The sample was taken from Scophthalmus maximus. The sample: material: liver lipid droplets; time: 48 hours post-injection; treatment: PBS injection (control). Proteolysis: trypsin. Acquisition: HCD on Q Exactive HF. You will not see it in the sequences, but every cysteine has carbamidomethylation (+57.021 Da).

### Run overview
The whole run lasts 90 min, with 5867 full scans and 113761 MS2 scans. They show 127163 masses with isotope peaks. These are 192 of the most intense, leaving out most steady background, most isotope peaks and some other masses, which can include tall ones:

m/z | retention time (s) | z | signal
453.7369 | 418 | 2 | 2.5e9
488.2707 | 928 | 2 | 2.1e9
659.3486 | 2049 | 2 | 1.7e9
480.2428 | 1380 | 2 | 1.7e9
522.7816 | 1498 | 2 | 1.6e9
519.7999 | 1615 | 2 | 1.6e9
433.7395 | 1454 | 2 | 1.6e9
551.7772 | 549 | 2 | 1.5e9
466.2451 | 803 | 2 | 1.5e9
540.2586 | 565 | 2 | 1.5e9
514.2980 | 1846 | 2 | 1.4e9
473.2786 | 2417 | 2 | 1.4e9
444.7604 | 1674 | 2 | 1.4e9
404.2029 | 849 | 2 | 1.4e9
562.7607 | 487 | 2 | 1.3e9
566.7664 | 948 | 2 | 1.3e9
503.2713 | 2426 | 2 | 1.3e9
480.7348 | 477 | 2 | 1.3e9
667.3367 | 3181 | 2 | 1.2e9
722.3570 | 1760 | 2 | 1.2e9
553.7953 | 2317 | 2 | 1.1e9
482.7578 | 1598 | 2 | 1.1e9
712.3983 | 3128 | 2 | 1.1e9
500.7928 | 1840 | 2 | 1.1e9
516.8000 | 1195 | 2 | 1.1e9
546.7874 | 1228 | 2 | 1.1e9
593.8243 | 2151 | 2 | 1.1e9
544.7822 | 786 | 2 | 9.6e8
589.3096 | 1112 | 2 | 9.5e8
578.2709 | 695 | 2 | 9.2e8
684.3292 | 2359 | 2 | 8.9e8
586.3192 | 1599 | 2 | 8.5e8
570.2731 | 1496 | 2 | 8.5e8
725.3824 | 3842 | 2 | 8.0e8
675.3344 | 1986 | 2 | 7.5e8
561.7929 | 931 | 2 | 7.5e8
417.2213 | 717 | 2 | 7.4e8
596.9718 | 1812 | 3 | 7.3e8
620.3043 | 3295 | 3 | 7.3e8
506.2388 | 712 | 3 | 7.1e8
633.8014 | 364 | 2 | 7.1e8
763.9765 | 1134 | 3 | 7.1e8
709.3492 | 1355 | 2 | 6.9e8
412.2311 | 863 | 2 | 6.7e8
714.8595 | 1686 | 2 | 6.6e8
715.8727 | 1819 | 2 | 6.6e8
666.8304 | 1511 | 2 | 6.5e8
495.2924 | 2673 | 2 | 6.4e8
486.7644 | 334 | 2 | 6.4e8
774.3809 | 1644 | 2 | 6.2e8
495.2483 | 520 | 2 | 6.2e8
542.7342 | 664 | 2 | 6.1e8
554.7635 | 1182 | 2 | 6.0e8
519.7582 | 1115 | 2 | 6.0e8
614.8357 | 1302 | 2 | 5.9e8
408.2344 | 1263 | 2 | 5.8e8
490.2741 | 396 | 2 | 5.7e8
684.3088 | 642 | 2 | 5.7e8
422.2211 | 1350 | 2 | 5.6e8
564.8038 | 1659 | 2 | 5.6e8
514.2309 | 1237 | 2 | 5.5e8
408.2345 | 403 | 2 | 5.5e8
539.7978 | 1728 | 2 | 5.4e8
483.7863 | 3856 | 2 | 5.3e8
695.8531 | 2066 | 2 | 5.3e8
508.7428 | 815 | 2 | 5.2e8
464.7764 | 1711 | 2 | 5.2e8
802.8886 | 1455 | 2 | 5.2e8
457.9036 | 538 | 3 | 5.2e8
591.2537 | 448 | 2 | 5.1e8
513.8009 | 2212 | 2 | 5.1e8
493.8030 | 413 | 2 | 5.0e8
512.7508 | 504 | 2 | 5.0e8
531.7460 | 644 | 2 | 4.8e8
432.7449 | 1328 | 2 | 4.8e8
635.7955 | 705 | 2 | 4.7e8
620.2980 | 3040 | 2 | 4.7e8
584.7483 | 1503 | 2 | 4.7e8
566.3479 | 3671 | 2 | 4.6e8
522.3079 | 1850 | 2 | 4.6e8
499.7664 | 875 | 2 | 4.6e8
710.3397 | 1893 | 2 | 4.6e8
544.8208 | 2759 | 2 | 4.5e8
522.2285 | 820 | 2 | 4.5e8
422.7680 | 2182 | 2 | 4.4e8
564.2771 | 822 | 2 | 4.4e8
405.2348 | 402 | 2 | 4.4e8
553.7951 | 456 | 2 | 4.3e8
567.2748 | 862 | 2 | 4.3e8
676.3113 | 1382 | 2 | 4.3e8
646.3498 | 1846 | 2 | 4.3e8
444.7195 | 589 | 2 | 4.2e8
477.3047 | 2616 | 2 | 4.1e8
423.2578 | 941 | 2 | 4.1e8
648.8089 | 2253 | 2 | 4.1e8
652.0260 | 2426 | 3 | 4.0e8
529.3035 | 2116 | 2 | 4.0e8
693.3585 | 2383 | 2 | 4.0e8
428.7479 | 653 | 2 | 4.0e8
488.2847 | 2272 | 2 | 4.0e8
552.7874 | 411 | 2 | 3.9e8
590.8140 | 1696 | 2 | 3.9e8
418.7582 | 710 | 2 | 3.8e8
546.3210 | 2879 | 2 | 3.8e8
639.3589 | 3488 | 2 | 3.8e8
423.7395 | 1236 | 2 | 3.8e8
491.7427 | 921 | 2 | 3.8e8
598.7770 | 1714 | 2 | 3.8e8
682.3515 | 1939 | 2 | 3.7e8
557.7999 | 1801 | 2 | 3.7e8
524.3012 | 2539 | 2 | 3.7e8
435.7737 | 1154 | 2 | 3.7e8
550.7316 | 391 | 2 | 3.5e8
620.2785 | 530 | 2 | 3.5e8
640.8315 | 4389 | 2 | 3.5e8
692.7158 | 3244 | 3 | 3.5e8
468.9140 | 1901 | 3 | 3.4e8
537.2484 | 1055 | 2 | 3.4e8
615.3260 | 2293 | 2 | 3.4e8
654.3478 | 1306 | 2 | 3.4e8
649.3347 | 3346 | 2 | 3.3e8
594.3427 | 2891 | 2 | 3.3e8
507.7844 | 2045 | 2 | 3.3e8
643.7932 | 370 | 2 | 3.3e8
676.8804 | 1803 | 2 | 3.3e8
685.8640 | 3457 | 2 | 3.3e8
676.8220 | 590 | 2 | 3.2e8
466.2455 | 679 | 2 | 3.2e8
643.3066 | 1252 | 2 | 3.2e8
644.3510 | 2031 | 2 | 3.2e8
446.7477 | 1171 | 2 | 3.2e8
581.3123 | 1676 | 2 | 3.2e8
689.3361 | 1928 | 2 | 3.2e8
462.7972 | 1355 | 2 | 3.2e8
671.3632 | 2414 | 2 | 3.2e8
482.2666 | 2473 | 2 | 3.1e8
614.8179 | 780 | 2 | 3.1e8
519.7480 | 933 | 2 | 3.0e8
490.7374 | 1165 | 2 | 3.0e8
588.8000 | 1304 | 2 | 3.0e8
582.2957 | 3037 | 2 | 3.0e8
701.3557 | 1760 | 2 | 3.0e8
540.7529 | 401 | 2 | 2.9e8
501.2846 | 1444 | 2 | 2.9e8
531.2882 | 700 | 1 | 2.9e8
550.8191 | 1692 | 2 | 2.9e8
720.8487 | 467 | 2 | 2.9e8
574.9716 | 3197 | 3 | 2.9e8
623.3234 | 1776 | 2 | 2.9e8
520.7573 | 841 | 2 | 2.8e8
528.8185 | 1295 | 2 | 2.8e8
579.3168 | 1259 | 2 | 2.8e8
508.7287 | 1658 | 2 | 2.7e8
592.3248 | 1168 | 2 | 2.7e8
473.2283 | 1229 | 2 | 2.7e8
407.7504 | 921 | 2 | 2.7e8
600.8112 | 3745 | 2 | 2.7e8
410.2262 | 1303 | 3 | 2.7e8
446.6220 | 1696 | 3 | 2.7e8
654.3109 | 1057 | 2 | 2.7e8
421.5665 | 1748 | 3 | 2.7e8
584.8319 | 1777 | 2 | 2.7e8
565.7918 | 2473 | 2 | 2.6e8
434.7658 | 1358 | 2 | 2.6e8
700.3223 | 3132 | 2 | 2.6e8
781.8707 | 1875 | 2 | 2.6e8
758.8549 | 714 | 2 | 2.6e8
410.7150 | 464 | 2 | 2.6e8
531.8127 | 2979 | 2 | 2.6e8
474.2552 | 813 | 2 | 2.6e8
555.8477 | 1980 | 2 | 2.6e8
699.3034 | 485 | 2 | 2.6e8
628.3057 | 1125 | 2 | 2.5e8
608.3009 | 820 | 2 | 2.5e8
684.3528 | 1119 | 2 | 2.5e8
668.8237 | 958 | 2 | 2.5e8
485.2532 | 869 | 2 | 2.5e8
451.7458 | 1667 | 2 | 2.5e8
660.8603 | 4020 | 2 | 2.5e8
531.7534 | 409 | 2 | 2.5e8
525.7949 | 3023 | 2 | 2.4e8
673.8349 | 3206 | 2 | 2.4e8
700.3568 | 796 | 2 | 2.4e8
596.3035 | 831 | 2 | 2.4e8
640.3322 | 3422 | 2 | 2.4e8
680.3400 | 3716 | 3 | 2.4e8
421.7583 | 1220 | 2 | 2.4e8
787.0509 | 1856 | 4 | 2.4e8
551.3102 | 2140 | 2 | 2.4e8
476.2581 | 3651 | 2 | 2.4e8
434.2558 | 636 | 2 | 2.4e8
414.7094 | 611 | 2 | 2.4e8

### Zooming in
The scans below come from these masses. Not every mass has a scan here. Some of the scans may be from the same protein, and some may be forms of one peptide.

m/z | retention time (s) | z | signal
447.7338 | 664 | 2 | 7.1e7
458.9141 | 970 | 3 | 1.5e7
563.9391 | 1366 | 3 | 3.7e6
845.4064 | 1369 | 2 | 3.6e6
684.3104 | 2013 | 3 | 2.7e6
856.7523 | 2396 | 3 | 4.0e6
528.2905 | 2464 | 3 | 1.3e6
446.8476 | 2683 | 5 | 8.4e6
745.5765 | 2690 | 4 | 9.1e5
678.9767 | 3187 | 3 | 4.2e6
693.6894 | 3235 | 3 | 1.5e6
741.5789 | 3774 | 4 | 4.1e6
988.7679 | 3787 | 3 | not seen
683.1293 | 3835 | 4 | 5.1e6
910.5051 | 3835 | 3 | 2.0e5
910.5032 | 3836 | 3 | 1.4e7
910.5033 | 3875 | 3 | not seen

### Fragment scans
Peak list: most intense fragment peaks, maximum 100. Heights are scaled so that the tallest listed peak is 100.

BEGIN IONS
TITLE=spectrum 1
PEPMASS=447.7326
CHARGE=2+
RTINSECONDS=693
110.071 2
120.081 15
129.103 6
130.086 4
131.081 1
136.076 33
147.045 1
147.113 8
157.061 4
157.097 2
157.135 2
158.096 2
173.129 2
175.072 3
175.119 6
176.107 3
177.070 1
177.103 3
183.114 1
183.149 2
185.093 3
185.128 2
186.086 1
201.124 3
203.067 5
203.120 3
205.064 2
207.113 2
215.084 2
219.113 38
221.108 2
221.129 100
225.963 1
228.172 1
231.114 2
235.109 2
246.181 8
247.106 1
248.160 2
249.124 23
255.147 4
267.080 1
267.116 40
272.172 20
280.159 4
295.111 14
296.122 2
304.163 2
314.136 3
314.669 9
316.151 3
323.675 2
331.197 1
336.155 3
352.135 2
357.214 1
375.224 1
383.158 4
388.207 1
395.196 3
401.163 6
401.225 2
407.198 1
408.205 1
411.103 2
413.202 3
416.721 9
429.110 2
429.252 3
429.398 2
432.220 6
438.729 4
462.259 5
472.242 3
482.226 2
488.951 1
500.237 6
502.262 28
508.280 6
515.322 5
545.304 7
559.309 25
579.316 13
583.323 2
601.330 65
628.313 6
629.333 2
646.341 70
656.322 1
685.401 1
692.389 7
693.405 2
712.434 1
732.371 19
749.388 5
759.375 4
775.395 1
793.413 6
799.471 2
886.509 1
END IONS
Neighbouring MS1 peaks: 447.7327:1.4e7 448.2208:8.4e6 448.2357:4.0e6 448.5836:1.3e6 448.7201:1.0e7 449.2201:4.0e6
Call: TFSPSEVK
P(correct): 99%
Explained peaks:
ion	m/z
F immonium	120.08
y1-H2O	129.10
y1-NH3	130.09
y1	147.11
a2	221.13
y2-H2O	228.17
b2-H2O	231.11
y2	246.18
b2	249.12
y5++	280.16
internal PSE-H2O	296.12
internal PSE	314.14
y6-H2O++	314.67
internal SEV	316.15
y6++	323.68
b3	336.16
y3-H2O	357.21
y3	375.22
y7-H2O++	388.21
internal PSEV	413.20
precursor-H2O++	438.73
y4	462.26
y5	559.31
y6	646.34
y7-H2O	775.40
y7	793.41

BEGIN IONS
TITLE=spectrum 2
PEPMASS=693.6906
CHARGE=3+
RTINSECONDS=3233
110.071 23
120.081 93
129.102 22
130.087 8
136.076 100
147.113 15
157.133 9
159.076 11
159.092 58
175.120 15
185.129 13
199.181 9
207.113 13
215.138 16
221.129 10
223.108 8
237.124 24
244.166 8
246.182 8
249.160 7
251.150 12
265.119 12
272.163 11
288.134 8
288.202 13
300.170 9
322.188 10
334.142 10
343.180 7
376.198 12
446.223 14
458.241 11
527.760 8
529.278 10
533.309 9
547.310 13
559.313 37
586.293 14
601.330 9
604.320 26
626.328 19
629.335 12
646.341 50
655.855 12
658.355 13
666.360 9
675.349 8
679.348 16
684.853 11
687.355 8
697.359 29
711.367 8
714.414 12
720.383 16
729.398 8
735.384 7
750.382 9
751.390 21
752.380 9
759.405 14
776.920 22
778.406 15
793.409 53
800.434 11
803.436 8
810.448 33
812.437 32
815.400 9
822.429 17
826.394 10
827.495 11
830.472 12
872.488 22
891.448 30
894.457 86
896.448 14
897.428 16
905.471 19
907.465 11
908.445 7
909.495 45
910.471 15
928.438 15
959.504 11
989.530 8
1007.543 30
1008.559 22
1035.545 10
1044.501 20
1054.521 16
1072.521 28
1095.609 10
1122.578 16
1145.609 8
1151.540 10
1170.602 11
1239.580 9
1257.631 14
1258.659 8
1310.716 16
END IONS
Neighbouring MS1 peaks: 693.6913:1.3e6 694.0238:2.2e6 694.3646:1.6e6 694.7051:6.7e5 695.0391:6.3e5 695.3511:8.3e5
Compared with scan 1, the neutral mass is about 1184.60 Da heavier. The peaks in common include scan 1's y1, y2, y5, y6 and y7.
Call: IHAGPQFASYLTFSPSEVK
P(correct): 99%
Explained peaks:
ion	m/z
H immonium	110.07
F immonium	120.08
y1-H2O	129.10
y1-NH3	130.09
Y immonium	136.08
y1	147.11
internal LT	215.14
y2	246.18
b2	251.15
b3	322.19
b7++	376.20
b9-H2O++	446.22
b10-H2O++	527.76
y5	559.31
b6	604.32
y6	646.34
b7	751.39
y7	793.41
b8	822.43
b9-H2O	891.45
y8	894.46
b17-H2O++	908.45
y9-H2O	989.53
y9	1007.54
b10-H2O	1054.52
b10	1072.52
y10	1170.60
y11	1257.63
Likely interfering peptide: SALWALEGGTSVVIASGTHPK, charge 3, m/z 694.37; its peaks: b2 159.08, y2 244.17, b4 458.24, b5 529.28, y6 626.33, y7 697.36, y8 810.45, y11 1095.61, y14 1310.72

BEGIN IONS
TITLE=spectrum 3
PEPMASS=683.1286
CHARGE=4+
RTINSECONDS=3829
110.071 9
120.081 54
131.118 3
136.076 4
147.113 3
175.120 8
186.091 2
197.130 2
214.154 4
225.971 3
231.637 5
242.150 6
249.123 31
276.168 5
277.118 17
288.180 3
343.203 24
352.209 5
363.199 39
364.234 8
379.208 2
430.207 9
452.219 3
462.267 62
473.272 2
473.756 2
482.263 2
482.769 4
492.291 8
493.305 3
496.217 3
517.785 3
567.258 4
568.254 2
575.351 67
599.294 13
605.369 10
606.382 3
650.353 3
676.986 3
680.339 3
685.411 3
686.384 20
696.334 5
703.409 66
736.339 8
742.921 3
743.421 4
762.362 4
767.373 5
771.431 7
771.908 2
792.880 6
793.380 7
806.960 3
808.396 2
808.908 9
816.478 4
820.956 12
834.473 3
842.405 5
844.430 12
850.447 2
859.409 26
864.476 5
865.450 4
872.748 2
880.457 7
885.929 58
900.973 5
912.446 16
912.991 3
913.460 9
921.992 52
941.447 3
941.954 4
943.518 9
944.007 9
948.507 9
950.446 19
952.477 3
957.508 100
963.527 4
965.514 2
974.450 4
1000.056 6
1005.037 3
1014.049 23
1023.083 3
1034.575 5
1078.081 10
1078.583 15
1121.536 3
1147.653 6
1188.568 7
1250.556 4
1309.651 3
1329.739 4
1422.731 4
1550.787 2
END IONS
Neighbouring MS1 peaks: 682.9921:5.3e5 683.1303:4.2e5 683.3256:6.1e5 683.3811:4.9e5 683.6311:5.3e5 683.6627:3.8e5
Call: ILHQLTQEALSIHGVSDAIQLVSTR
P(correct): 99%
Explained peaks:
ion	m/z
H immonium	110.07
y1	175.12
internal QL-CO	214.15
y4++	231.64
internal QL	242.15
y2	276.17
y5++	288.18
y6-H2O++	343.20
y6++	352.21
y3	363.20
b3	364.23
internal LHQ	379.21
y4	462.27
b8-NH3++	473.76
b8++	482.26
b4	492.29
b9++	517.79
y5	575.35
b5	605.37
y6-H2O	685.41
y6-NH3	686.38
y6	703.41
b13++	742.92
b13++ iso1	743.42
b14++	771.43
b15++	820.96
b7	834.47
b16++	864.48
b17-H2O++	912.99
b17-NH3++	913.46
b17++	921.99
y18++	948.51
b18++	957.51
b8	963.53
b19-H2O++	1005.04
b19++	1014.05
b9	1034.58
b20++	1078.08
b20++ iso1	1078.58
b10	1147.65
b12-H2O	1329.74

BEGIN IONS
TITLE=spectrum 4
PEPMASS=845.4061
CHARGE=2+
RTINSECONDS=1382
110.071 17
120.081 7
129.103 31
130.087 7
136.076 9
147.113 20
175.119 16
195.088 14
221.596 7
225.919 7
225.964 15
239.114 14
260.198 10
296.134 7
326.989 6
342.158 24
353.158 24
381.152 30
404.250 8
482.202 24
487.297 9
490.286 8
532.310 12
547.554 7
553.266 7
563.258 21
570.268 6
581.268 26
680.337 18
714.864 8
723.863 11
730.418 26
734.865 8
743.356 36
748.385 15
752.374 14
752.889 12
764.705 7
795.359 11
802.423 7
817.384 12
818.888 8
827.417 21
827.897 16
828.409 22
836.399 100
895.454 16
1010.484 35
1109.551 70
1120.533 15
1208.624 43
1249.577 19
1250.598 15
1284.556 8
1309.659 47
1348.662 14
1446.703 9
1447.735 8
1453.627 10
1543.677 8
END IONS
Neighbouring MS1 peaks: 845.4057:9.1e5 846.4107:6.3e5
Call: GEGHTVVDFSEQGSLK
P(correct): 99%
Explained peaks:
ion	m/z
H immonium	110.07
F immonium	120.08
y1-H2O	129.10
y1-NH3	130.09
y1	147.11
internal GH	195.09
internal HT	239.11
y2	260.20
internal GHT	296.13
a4	353.16
b4	381.15
y4	404.25
b5	482.20
y5	532.31
b6-H2O	563.26
b6	581.27
b7	680.34
y13-H2O++	714.86
y13++	723.86
y14-H2O++	743.36
y7	748.39
y14++	752.37
b8	795.36
precursor-H2O++	836.40
y8	895.45
y9	1010.48
y10	1109.55
y11	1208.62
y12	1309.66
y13	1446.70
b15	1543.68
Likely interfering peptide: FGHVEAETDVDTLEK, charge 2, m/z 845.40; its peaks: b3 342.16, y4 490.29, b5 570.27, y10 1120.53, y11 1249.58

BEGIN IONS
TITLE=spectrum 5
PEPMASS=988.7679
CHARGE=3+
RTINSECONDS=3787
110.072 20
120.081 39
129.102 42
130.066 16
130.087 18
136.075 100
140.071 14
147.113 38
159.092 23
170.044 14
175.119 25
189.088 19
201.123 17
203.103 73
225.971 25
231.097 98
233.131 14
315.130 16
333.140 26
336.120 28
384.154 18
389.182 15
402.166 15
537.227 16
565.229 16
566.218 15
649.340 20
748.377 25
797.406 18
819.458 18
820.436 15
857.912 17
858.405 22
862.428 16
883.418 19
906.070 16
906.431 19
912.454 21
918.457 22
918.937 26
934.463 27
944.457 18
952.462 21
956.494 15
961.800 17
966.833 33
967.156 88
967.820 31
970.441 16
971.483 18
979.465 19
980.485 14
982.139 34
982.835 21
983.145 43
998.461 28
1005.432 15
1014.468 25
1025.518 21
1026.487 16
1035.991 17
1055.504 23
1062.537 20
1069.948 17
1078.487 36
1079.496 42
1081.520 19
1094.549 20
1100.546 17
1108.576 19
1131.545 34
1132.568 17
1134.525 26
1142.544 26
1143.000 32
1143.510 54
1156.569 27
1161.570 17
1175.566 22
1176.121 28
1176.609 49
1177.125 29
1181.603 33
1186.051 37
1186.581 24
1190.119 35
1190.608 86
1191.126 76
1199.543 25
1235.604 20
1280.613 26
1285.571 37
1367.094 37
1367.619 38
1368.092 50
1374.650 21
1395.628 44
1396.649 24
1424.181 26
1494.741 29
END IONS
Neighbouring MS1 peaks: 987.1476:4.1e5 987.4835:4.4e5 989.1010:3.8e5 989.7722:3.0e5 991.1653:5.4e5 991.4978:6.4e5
Call: TEYGDLECCIEVVDSMQDAVDHIHK selected as M+1
P(correct): 99%
Explained peaks:
ion	m/z
H immonium	110.07
y1-H2O	129.10
y1-NH3	130.09
Y immonium	136.08
y1	147.11
a2	203.10
b2	231.10
internal QDA	315.13
internal YGD	336.12
b5	566.22
y5	649.34
y7	819.46
y16++	918.46
y8	934.46
y17++	998.46
y9	1062.54
y18-NH3++	1069.95
y18++	1078.49
y19++	1143.00
y19++ iso1	1143.51
y10-H2O	1175.57
y20++	1199.54
y11	1280.61
y22++	1285.57
y23++	1367.09
y12	1395.63

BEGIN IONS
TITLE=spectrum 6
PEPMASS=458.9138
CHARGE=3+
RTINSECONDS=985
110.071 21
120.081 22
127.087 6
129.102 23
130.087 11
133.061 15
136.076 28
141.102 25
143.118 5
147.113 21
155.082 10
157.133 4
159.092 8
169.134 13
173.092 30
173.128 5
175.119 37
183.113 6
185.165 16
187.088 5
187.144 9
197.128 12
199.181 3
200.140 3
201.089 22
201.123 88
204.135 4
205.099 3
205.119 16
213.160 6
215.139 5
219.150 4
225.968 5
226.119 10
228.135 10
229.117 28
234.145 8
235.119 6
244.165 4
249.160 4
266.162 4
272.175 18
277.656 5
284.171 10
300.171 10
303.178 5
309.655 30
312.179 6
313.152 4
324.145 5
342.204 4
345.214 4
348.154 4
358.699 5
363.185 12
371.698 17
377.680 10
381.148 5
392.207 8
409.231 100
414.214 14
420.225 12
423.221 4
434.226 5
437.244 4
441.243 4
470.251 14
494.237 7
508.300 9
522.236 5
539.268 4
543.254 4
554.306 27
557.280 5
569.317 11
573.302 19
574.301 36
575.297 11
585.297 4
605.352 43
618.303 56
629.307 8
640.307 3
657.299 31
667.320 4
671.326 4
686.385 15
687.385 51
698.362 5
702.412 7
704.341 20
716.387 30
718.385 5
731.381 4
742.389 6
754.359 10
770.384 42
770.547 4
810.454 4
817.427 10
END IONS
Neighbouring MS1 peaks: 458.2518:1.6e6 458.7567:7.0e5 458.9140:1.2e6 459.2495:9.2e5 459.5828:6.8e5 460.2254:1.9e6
Call: YLHENIPVPHR
P(correct): 99%
Explained peaks:
ion	m/z
H immonium	110.07
Y immonium	136.08
y1	175.12
y3++	205.12
a2	249.16
y5++	303.18
y2	312.18
y3-NH3	392.21
y3	409.23
b3	414.21
b7++	434.23
internal LHEN	494.24
y4	508.30
b4	543.25
y5	605.35
a5	629.31
b5	657.30
a6	742.39
b6	770.38

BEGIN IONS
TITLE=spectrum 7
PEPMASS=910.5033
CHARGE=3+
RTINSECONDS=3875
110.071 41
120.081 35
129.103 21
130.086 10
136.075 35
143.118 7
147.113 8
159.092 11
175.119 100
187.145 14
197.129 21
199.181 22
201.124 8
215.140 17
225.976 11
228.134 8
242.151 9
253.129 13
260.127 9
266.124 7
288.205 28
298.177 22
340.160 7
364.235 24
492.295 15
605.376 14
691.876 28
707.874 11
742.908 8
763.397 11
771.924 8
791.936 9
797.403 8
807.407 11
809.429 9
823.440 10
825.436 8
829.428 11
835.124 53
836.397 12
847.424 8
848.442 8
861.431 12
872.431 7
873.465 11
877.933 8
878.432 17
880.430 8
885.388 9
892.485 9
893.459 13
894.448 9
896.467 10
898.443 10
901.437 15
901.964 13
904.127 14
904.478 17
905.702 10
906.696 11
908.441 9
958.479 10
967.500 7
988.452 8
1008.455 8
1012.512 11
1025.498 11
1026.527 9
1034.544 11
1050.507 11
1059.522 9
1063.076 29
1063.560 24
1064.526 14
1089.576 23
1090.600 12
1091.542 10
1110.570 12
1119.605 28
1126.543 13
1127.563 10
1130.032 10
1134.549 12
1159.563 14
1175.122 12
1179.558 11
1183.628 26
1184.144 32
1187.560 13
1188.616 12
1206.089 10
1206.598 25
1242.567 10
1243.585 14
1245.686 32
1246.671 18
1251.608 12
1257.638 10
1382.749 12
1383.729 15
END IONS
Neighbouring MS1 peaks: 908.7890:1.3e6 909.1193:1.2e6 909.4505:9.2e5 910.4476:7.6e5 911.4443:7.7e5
The same neutral mass as scan 3, at another charge. Recurring here: that scan's b3, b4, b5, b13++ and y1.
Call: ILHQLTQEALSIHGVSDAIQLVSTR
P(correct): 90%
Explained peaks:
ion	m/z
H immonium	110.07
y1	175.12
a2	199.18
b3	364.24
b4	492.30
b5	605.38
y13++	691.88
b13++	742.91
y15++	791.94
b9	1034.54
y20++	1063.08
y10	1089.58
y21++	1119.61
y22-NH3++	1175.12
y22++	1183.63
b22++	1184.14
y12	1245.69
y13	1382.75

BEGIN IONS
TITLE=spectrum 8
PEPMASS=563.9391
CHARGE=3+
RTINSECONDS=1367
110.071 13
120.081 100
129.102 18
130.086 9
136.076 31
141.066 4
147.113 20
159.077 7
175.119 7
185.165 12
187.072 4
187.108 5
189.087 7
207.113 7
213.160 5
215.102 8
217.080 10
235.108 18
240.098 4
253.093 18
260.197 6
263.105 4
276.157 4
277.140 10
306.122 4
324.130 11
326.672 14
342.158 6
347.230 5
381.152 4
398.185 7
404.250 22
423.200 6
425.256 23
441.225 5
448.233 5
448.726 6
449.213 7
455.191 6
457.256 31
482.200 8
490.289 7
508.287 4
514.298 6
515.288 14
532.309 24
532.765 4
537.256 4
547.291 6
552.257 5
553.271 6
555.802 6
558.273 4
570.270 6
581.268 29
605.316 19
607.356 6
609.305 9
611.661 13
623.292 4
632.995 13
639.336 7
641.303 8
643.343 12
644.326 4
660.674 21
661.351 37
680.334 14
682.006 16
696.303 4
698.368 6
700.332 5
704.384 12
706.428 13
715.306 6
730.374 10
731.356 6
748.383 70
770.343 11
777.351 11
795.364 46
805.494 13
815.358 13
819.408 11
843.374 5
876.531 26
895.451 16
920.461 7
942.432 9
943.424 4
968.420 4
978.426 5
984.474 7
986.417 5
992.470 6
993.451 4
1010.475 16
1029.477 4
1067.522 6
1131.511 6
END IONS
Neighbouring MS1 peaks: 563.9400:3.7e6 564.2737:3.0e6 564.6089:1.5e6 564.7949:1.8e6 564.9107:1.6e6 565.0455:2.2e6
The same neutral mass as scan 4, at another charge and at about the same time. Shared peaks include that scan's b8, y1, y2, y4, y5, y7, y8 and y9.
Call: GEGHTVVDFSEQGSLK
P(correct): 99%
Explained peaks:
ion	m/z
H immonium	110.07
F immonium	120.08
y1-H2O	129.10
y1-NH3	130.09
y1	147.11
a2	159.08
b2	187.07
internal VD-CO	187.11
internal SE-CO	189.09
internal FS-CO	207.11
internal VD	215.10
internal SE	217.08
internal FS	235.11
y2	260.20
internal DF	263.11
internal EGH-H2O	306.12
internal EGH	324.13
y3	347.23
b4	381.15
b8++	398.19
y4	404.25
y8++	448.23
b5	482.20
y5-H2O	514.30
y5-NH3	515.29
y5	532.31
a6	553.27
b6	581.27
y6-H2O	643.34
y6-NH3	644.33
y6	661.35
b7	680.33
y7-H2O	730.37
y7-NH3	731.36
y7	748.38
b8-H2O	777.35
b8	795.36
y8	895.45
b9	942.43
y9-H2O	992.47
y9-NH3	993.45
y9	1010.48
Likely interfering peptide: FGHVEAETDVDTLEK, charge 3, m/z 563.94; its peaks: y2 276.16, b3 342.16, b4 441.23, y4 490.29, b5 570.27, y5 605.32, b6 641.30, y6 704.38, b7 770.34, y7 819.41, y8 920.46, b9 986.42

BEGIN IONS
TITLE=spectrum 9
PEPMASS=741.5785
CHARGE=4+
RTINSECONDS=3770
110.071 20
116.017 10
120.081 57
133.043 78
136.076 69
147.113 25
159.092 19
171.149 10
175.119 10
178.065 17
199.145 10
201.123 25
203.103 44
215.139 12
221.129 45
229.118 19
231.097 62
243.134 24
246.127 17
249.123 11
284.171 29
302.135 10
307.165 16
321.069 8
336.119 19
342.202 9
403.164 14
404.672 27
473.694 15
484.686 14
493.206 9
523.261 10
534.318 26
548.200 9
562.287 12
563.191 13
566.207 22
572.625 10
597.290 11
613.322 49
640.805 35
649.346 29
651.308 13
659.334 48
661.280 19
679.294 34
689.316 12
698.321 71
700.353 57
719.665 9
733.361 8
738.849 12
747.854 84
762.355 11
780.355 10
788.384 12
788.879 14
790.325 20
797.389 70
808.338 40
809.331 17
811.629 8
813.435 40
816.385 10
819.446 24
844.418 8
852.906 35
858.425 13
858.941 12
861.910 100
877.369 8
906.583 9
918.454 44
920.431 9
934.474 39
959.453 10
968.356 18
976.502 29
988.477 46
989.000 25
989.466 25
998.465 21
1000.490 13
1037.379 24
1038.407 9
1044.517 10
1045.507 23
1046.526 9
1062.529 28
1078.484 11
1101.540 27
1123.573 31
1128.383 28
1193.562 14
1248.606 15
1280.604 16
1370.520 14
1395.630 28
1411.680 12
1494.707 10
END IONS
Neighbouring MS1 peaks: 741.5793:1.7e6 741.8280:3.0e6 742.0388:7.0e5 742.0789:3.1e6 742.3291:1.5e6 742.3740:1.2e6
Call: TEYGDLECCIEVVDSMQDAVDHIHK
P(correct): 99%
Explained peaks:
ion	m/z
H immonium	110.07
C(cam) immonium	133.04
Y immonium	136.08
y1	147.11
internal VV-CO	171.15
internal VV	199.15
internal DL-CO	201.12
a2	203.10
internal LE-CO	215.14
internal DL	229.12
b2	231.10
internal LE	243.13
y2	284.17
internal VDS	302.14
internal CC	321.07
internal YGD	336.12
internal IEV	342.20
internal LEC	403.16
y9-NH3++	523.26
y4	534.32
b5-H2O	548.20
internal LECC	563.19
b5	566.21
y10++	597.29
y11++	640.81
y5	649.35
b6-H2O	661.28
b6	679.29
y12-H2O++	689.32
y12++	698.32
y13-H2O++	738.85
y13++	747.85
y14-H2O++	788.38
y14-NH3++	788.88
b7-H2O	790.33
y14++	797.39
b7	808.34
y7	819.45
y15-H2O++	852.91
y15++	861.91
y16++	918.45
y8	934.47
b8	968.36
y17-H2O++	989.47
y17++	998.47
y9-H2O	1044.52
y9-NH3	1045.51
y9	1062.53
y18++	1078.48
b9	1128.38
y10	1193.56
y11	1280.60
b11	1370.52
y12	1395.63
y13	1494.71
Likely interfering peptide: TFPYHNDLIFYLSPHGFR, charge 3, m/z 742.04; its peaks: y1 175.12, b2 249.12, y5 613.32, y6 700.35, y7 813.44, y8 976.50, b9 1101.54, y9 1123.57, b10 1248.61

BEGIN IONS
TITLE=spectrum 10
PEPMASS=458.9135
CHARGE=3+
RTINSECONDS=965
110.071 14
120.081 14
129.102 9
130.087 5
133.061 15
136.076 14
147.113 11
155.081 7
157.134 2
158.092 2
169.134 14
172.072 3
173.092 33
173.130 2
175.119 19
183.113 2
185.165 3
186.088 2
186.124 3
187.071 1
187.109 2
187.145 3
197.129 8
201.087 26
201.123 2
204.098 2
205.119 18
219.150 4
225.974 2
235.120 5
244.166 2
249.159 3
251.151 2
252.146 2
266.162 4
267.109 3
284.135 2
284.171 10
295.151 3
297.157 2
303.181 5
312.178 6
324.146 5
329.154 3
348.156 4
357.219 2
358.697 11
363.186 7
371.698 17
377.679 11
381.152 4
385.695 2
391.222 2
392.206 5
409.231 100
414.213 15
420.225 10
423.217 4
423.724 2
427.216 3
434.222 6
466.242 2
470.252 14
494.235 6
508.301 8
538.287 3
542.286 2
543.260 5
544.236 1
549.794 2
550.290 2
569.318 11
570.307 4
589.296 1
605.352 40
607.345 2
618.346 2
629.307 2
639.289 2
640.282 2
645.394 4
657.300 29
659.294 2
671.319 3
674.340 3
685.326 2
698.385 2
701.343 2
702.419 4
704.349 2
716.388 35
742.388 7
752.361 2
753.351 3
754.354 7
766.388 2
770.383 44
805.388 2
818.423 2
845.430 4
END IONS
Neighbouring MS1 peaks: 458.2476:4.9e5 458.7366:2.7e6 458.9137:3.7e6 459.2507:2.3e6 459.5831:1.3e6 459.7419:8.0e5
Same precursor as scan 6 and at about the same time. The peaks in common include that scan's b7++, y1, y2, y3, y3++, y4, y5 and y5++.
Call: YLHENIPVPHR
P(correct): 99%
Explained peaks:
ion	m/z
H immonium	110.07
Y immonium	136.08
y1-NH3	158.09
internal PV-CO	169.13
y1	175.12
internal PV	197.13
y3++	205.12
internal PH	235.12
a2	249.16
internal LH	251.15
internal HE	267.11
y2-NH3	295.15
y5++	303.18
y2	312.18
b5++	329.15
internal HEN	381.15
b6++	385.70
y3-H2O	391.22
y3-NH3	392.21
y3	409.23
b3	414.21
b7++	434.22
internal LHEN	494.24
y4	508.30
b4	543.26
y9++	549.79
y5	605.35
a5	629.31
b5-H2O	639.29
b5	657.30
a6	742.39
b6-NH3	753.35
b6	770.38

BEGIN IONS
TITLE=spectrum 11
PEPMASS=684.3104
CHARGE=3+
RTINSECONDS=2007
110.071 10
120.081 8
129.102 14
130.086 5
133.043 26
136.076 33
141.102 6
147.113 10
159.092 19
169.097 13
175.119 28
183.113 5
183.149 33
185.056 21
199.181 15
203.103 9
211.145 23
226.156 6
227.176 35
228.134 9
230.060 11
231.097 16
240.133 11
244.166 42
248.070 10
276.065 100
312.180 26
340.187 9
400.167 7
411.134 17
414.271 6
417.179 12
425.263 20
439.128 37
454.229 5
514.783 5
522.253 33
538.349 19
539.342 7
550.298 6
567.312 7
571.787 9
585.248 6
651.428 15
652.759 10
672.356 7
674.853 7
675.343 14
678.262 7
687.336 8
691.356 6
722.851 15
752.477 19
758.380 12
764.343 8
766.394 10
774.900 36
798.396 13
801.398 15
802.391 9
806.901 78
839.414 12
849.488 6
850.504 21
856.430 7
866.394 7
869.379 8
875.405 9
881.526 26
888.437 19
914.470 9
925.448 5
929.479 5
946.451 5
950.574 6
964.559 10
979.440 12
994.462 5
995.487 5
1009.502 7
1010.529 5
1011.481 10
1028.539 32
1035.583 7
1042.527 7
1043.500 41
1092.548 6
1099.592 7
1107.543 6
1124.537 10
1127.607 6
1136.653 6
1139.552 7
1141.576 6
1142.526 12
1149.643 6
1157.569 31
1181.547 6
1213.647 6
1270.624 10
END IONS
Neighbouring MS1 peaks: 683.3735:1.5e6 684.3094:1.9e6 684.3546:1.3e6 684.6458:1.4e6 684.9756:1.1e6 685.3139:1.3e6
Call: CDYPAACNAM(+15.99)ETLLIHR
P(correct): 99%
Explained peaks:
ion	m/z
H immonium	110.07
a1	133.04
Y immonium	136.08
internal PA-CO	141.10
internal PA	169.10
y1	175.12
internal LL-CO	199.18
internal ET-CO	203.10
internal LL	227.18
internal ET	231.10
internal PAA	240.13
a2	248.07
b2	276.07
y2	312.18
internal PAAC	400.17
a3	411.13
y3	425.26
b3	439.13
y8++	514.78
y4	538.35
y9++	550.30
internal PAACNA	585.25
y5	651.43
b6	678.26
y11++	687.34
y12++	722.85
y6	752.48
y13++	758.38
y14-CH4SO++	774.90
y14-NH3++	798.40
y14++	806.90
y15-CH4SO++	856.43
y7	881.53
y15++	888.44
y8-CH4SO	964.56
y8-H2O	1010.53
y8	1028.54
y9	1099.59
y10-CH4SO	1149.64
y10	1213.65
Likely interfering peptide: PLENLEEEGLPK, charge 2, m/z 684.36; its peaks: y1 147.11, b2 211.15, y2 244.17, b3 340.19, y4 414.27, b4 454.23, b5 567.31, y6 672.36, y7 801.40, y10 1157.57

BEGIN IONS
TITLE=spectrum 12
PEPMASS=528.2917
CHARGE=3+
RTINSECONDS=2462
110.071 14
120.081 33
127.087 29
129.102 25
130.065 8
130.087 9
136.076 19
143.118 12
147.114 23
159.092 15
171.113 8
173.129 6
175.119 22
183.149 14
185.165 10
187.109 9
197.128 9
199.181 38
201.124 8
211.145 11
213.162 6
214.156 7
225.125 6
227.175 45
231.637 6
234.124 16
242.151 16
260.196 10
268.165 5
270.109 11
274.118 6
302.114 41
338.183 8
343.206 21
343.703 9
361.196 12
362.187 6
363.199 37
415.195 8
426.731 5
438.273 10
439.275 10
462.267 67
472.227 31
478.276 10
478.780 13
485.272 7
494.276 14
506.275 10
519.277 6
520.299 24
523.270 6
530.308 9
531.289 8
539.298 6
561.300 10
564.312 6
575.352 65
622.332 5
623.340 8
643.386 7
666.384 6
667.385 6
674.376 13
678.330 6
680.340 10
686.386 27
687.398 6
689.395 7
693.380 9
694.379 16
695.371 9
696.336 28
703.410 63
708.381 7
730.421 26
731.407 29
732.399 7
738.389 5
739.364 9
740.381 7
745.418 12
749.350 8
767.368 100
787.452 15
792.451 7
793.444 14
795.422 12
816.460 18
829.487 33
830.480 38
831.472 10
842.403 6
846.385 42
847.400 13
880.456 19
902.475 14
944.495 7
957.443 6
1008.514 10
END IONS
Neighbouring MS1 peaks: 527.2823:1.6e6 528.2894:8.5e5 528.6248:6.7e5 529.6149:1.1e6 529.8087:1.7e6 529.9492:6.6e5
Relative to scan 3, the neutral mass is about 1146.63 Da lighter. Recurring here: scan 3's y1, y3, y4, y4++, y5 and y6.
Call: SIHGVSDAIQLVSTR
P(correct): 99%
Explained peaks:
ion	m/z
H immonium	110.07
a2	173.13
y1	175.12
b2	201.12
y4++	231.64
b3	338.18
y6-H2O++	343.21
y3	363.20
y4	462.27
b5	494.28
b11++	561.30
y5	575.35
y12++	623.34
b7-H2O	678.33
y6-NH3	686.39
b7	696.34
y6	703.41
b8-H2O	749.35
b8	767.37
b9	880.46
b10	1008.51

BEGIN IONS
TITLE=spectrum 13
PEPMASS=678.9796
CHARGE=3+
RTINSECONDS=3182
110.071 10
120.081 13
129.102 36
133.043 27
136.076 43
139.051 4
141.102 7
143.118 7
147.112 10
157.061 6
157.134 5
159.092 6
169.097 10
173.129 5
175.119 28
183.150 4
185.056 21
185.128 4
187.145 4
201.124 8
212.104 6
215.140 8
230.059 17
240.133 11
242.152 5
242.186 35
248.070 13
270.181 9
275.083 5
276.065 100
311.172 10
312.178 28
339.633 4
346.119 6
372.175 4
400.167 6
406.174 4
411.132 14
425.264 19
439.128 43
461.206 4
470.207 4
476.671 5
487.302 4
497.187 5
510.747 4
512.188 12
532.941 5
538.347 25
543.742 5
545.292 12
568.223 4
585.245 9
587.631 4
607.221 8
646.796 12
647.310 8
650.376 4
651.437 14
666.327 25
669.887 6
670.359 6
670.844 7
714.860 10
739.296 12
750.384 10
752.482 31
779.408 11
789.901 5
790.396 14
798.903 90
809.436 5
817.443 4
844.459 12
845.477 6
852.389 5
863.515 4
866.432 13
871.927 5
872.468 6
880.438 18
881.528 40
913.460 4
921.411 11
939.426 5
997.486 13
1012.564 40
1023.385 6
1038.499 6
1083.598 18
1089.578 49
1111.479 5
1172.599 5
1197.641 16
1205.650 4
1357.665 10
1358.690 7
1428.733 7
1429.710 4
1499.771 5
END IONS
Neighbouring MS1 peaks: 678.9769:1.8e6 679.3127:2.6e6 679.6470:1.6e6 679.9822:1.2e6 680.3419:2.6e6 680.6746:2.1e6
Compared with scan 11, the neutral mass is about 15.99 Da lighter. Shared peaks include scan 11's b3, y1, y2, y3, y4, y5, y6 and y7. Moved by the same mass, divided by the ion's charge: that scan's y8 to 1012.56, y9 to 1083.60, y10 to 1197.64, y12++ to 714.86, y13++ to 750.38.
Call: CDYPAACNAMETLLIHR
P(correct): 99%
Explained peaks:
ion	m/z
H immonium	110.07
a1	133.04
Y immonium	136.08
internal PA-CO	141.10
internal PA	169.10
y1	175.12
internal TL-CO	187.15
internal TL	215.14
internal PAA	240.13
a2	248.07
internal CN	275.08
b2	276.07
y2	312.18
internal ACN	346.12
internal PAAC	400.17
a3	411.13
y3	425.26
b3	439.13
y14+++	532.94
y4	538.35
internal PAACNA	585.25
b5	607.22
y5	651.44
y12++	714.86
y13++	750.38
y6	752.48
y14-H2O++	789.90
y14-NH3++	790.40
y14++	798.90
y7-H2O	863.52
y15-NH3++	871.93
y15++	880.44
y7	881.53
y8	1012.56
b9	1023.39
y9	1083.60
y10	1197.64
y11	1357.67
y12	1428.73
y13	1499.77
Likely interfering peptide: HNSGDLDISVMSEYIAQR, charge 3, m/z 678.99; its peaks: y4 487.30, y6 779.41, b8 852.39, b9 939.43, y8 997.49

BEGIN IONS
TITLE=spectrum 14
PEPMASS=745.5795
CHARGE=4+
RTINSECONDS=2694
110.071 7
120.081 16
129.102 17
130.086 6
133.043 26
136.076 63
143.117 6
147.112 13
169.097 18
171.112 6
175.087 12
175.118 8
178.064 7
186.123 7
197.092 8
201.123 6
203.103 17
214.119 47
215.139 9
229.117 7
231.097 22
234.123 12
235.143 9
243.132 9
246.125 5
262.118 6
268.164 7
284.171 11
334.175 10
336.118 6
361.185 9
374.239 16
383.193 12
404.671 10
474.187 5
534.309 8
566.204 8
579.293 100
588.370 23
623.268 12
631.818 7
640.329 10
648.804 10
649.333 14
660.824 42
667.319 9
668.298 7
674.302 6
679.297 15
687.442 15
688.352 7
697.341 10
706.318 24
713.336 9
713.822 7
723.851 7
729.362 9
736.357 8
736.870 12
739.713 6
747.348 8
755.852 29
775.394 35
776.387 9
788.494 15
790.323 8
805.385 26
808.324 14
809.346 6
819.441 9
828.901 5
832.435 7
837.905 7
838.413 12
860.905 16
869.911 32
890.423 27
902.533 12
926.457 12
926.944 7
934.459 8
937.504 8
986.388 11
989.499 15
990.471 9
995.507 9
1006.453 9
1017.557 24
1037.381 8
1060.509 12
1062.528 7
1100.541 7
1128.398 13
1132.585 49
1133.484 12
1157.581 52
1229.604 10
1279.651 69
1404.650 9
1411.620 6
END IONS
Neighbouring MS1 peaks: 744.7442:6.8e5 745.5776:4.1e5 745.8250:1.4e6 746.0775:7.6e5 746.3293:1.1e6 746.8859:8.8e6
Against scan 9, this peptide measures about 16.00 Da heavier. Recurring here: that scan's b9, y1, y2, y4, y5, y7, y8 and y9. Moved by the same mass, divided by the ion's charge: that scan's y11++ to 648.80, y12 to 1411.62, y12++ to 706.32, y13++ to 755.85, y14++ to 805.39.
Call: TEYGDLECCIEVVDSM(+15.99)QDAVDHIHK
P(correct): 99%
Explained peaks:
ion	m/z
H immonium	110.07
y1-H2O	129.10
y1-NH3	130.09
C(cam) immonium	133.04
Y immonium	136.08
y1	147.11
a2	203.10
b2	231.10
y2	284.17
internal YGD	336.12
y4	534.31
b5	566.20
y11++	648.80
y5	649.33
b6	679.30
y12++	706.32
y13-CH4SO++	723.85
y13-NH3++	747.35
y13++	755.85
b7-H2O	790.32
y14++	805.39
b7	808.32
y7	819.44
y15-CH4SO++	837.91
y15-CH4SO++ iso1	838.41
y15-H2O++	860.91
y15++	869.91
y16++	926.46
y8	934.46
y17++	1006.45
y9	1062.53
b9	1128.40
y12	1411.62

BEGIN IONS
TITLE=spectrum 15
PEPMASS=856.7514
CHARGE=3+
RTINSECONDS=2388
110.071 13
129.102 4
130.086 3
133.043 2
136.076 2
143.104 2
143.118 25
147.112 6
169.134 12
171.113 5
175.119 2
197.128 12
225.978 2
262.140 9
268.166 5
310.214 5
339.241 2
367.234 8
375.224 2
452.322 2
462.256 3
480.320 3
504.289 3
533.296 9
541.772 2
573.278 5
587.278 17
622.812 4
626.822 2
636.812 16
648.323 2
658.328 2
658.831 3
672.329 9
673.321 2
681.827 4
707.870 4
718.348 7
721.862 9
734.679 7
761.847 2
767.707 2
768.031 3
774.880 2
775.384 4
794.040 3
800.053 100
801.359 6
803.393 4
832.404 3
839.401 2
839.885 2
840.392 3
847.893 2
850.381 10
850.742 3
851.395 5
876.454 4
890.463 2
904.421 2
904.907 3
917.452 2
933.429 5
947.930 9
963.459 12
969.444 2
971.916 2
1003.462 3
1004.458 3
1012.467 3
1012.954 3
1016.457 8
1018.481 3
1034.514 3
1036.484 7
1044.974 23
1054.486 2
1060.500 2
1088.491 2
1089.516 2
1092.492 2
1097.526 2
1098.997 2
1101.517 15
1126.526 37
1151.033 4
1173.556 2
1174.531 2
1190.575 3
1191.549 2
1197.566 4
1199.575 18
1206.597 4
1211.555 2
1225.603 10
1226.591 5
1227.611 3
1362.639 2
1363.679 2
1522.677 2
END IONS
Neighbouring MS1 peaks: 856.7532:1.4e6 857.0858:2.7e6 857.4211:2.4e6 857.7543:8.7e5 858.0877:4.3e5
Call: GIPVLGHSEGVCHVYIDSDASIDK
P(correct): 99%
Explained peaks:
ion	m/z
H immonium	110.07
y1-H2O	129.10
y1-NH3	130.09
C(cam) immonium	133.04
Y immonium	136.08
a2	143.12
y1	147.11
internal PV-CO	169.13
b2	171.11
internal PV	197.13
y2	262.14
b3	268.17
internal IPV	310.21
a4	339.24
b4	367.23
y3	375.22
a5	452.32
y4	462.26
b5	480.32
y5	533.30
y6	648.32
b13++	672.33
y12-NH3++	673.32
y12++	681.83
b14++	721.86
y13++	761.85
y22+++	800.05
b15++	803.39
y15++	839.89
y15++ iso1	840.39
y8	850.38
precursor-H2O+++	850.74
b9	890.46
y16++	904.42
b17++	917.45
y17++	947.93
y9	963.46
y18++	1016.46
b19++	1018.48
y19++	1044.97
b21-H2O++	1088.49
y20-H2O++	1092.49
b21++	1097.53
y20++	1101.52
y10	1126.53
y21++	1151.03
y22-H2O++	1190.58
y22++	1199.58
b12	1206.60
b23++	1211.56
y11	1225.60
y12	1362.64
y13	1522.68

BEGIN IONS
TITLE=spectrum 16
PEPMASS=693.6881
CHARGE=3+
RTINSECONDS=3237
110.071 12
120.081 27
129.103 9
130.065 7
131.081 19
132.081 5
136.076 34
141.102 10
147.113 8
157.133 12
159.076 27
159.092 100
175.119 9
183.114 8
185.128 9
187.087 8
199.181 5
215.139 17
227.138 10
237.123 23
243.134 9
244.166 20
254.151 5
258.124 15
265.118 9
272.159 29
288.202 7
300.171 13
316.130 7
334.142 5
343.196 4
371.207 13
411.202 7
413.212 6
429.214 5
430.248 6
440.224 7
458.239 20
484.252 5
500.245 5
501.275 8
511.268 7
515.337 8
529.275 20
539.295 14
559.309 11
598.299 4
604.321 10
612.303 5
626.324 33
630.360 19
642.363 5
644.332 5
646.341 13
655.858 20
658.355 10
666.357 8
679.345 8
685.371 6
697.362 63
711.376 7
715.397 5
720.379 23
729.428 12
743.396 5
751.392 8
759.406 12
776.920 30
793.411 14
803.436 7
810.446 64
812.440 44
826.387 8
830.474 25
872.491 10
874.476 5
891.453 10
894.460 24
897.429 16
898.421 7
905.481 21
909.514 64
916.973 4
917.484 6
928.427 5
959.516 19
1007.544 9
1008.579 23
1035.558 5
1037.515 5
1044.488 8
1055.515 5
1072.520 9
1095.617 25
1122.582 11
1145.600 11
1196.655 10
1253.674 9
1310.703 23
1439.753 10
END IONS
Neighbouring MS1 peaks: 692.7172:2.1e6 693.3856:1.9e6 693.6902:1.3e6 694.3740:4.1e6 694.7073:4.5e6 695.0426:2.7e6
The same precursor as scan 2 and at about the same time. Shared peaks include scan 2's b7, b10, y1, y5, y6, y7, y8 and y9.
Call: IHAGPQFASYLTFSPSEVK
P(correct): 90%
Explained peaks:
ion	m/z
H immonium	110.07
F immonium	120.08
y1-H2O	129.10
Y immonium	136.08
y1	147.11
y5	559.31
b6	604.32
y6	646.34
b7	751.39
y7	793.41
b9-H2O	891.45
y8	894.46
y9	1007.54
b10	1072.52
Likely interfering peptide: SALWALEGGTSVVIASGTHPK, charge 3, m/z 694.37; its peaks: b2 159.08, y2 244.17, b3 272.16, b4 458.24, b5 529.28, y5 539.30, y6 626.32, b6 642.36, y7 697.36, y8 810.45, y9 909.51, y10 1008.58, y11 1095.62, y14 1310.70, y15 1439.75

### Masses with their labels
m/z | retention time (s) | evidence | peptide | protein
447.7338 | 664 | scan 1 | TFSPSEVK | Delta-1-pyrroline-5-carboxylate synthase (A0A8D3DID0)
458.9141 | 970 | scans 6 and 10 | YLHENIPVPHR | Delta-1-pyrroline-5-carboxylate synthase (A0A8D3DID0)
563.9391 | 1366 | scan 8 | GEGHTVVDFSEQGSLK | Delta-1-pyrroline-5-carboxylate synthase (A0A8D3DID0)
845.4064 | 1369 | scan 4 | GEGHTVVDFSEQGSLK | Delta-1-pyrroline-5-carboxylate synthase (A0A8D3DID0)
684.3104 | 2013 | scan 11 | CDYPAACNAM(+15.99)ETLLIHR | Delta-1-pyrroline-5-carboxylate synthase (A0A8D3DID0)
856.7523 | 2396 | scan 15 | GIPVLGHSEGVCHVYIDSDASIDK | Delta-1-pyrroline-5-carboxylate synthase (A0A8D3DID0)
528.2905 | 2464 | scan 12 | SIHGVSDAIQLVSTR | Delta-1-pyrroline-5-carboxylate synthase (A0A8D3DID0)
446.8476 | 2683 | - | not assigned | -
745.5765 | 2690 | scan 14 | TEYGDLECCIEVVDSM(+15.99)QDAVDHIHK | Delta-1-pyrroline-5-carboxylate synthase (A0A8D3DID0)
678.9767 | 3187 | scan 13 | CDYPAACNAMETLLIHR | Delta-1-pyrroline-5-carboxylate synthase (A0A8D3DID0)
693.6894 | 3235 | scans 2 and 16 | IHAGPQFASYLTFSPSEVK | Delta-1-pyrroline-5-carboxylate synthase (A0A8D3DID0)
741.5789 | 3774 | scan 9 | TEYGDLECCIEVVDSMQDAVDHIHK | Delta-1-pyrroline-5-carboxylate synthase (A0A8D3DID0)
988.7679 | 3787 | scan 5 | TEYGDLECCIEVVDSMQDAVDHIHK selected as M+1 | Delta-1-pyrroline-5-carboxylate synthase (A0A8D3DID0)
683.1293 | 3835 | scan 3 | ILHQLTQEALSIHGVSDAIQLVSTR | Delta-1-pyrroline-5-carboxylate synthase (A0A8D3DID0)
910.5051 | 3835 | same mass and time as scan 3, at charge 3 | ILHQLTQEALSIHGVSDAIQLVSTR | Delta-1-pyrroline-5-carboxylate synthase (A0A8D3DID0)
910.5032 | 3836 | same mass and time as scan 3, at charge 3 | ILHQLTQEALSIHGVSDAIQLVSTR | Delta-1-pyrroline-5-carboxylate synthase (A0A8D3DID0)
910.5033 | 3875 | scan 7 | ILHQLTQEALSIHGVSDAIQLVSTR | Delta-1-pyrroline-5-carboxylate synthase (A0A8D3DID0)

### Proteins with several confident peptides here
- Scans 1, 2, 3, 4, 5, 6, 7, 8, 9, 10, 11, 12, 13, 14, 15 and 16: 9 peptides of Delta-1-pyrroline-5-carboxylate synthase (LOC118284043, A0A8D3DID0). These scans cover residues 512-536, 570-593, 603-619, 641-659, 663-687 and 763-789 of its 792 residues.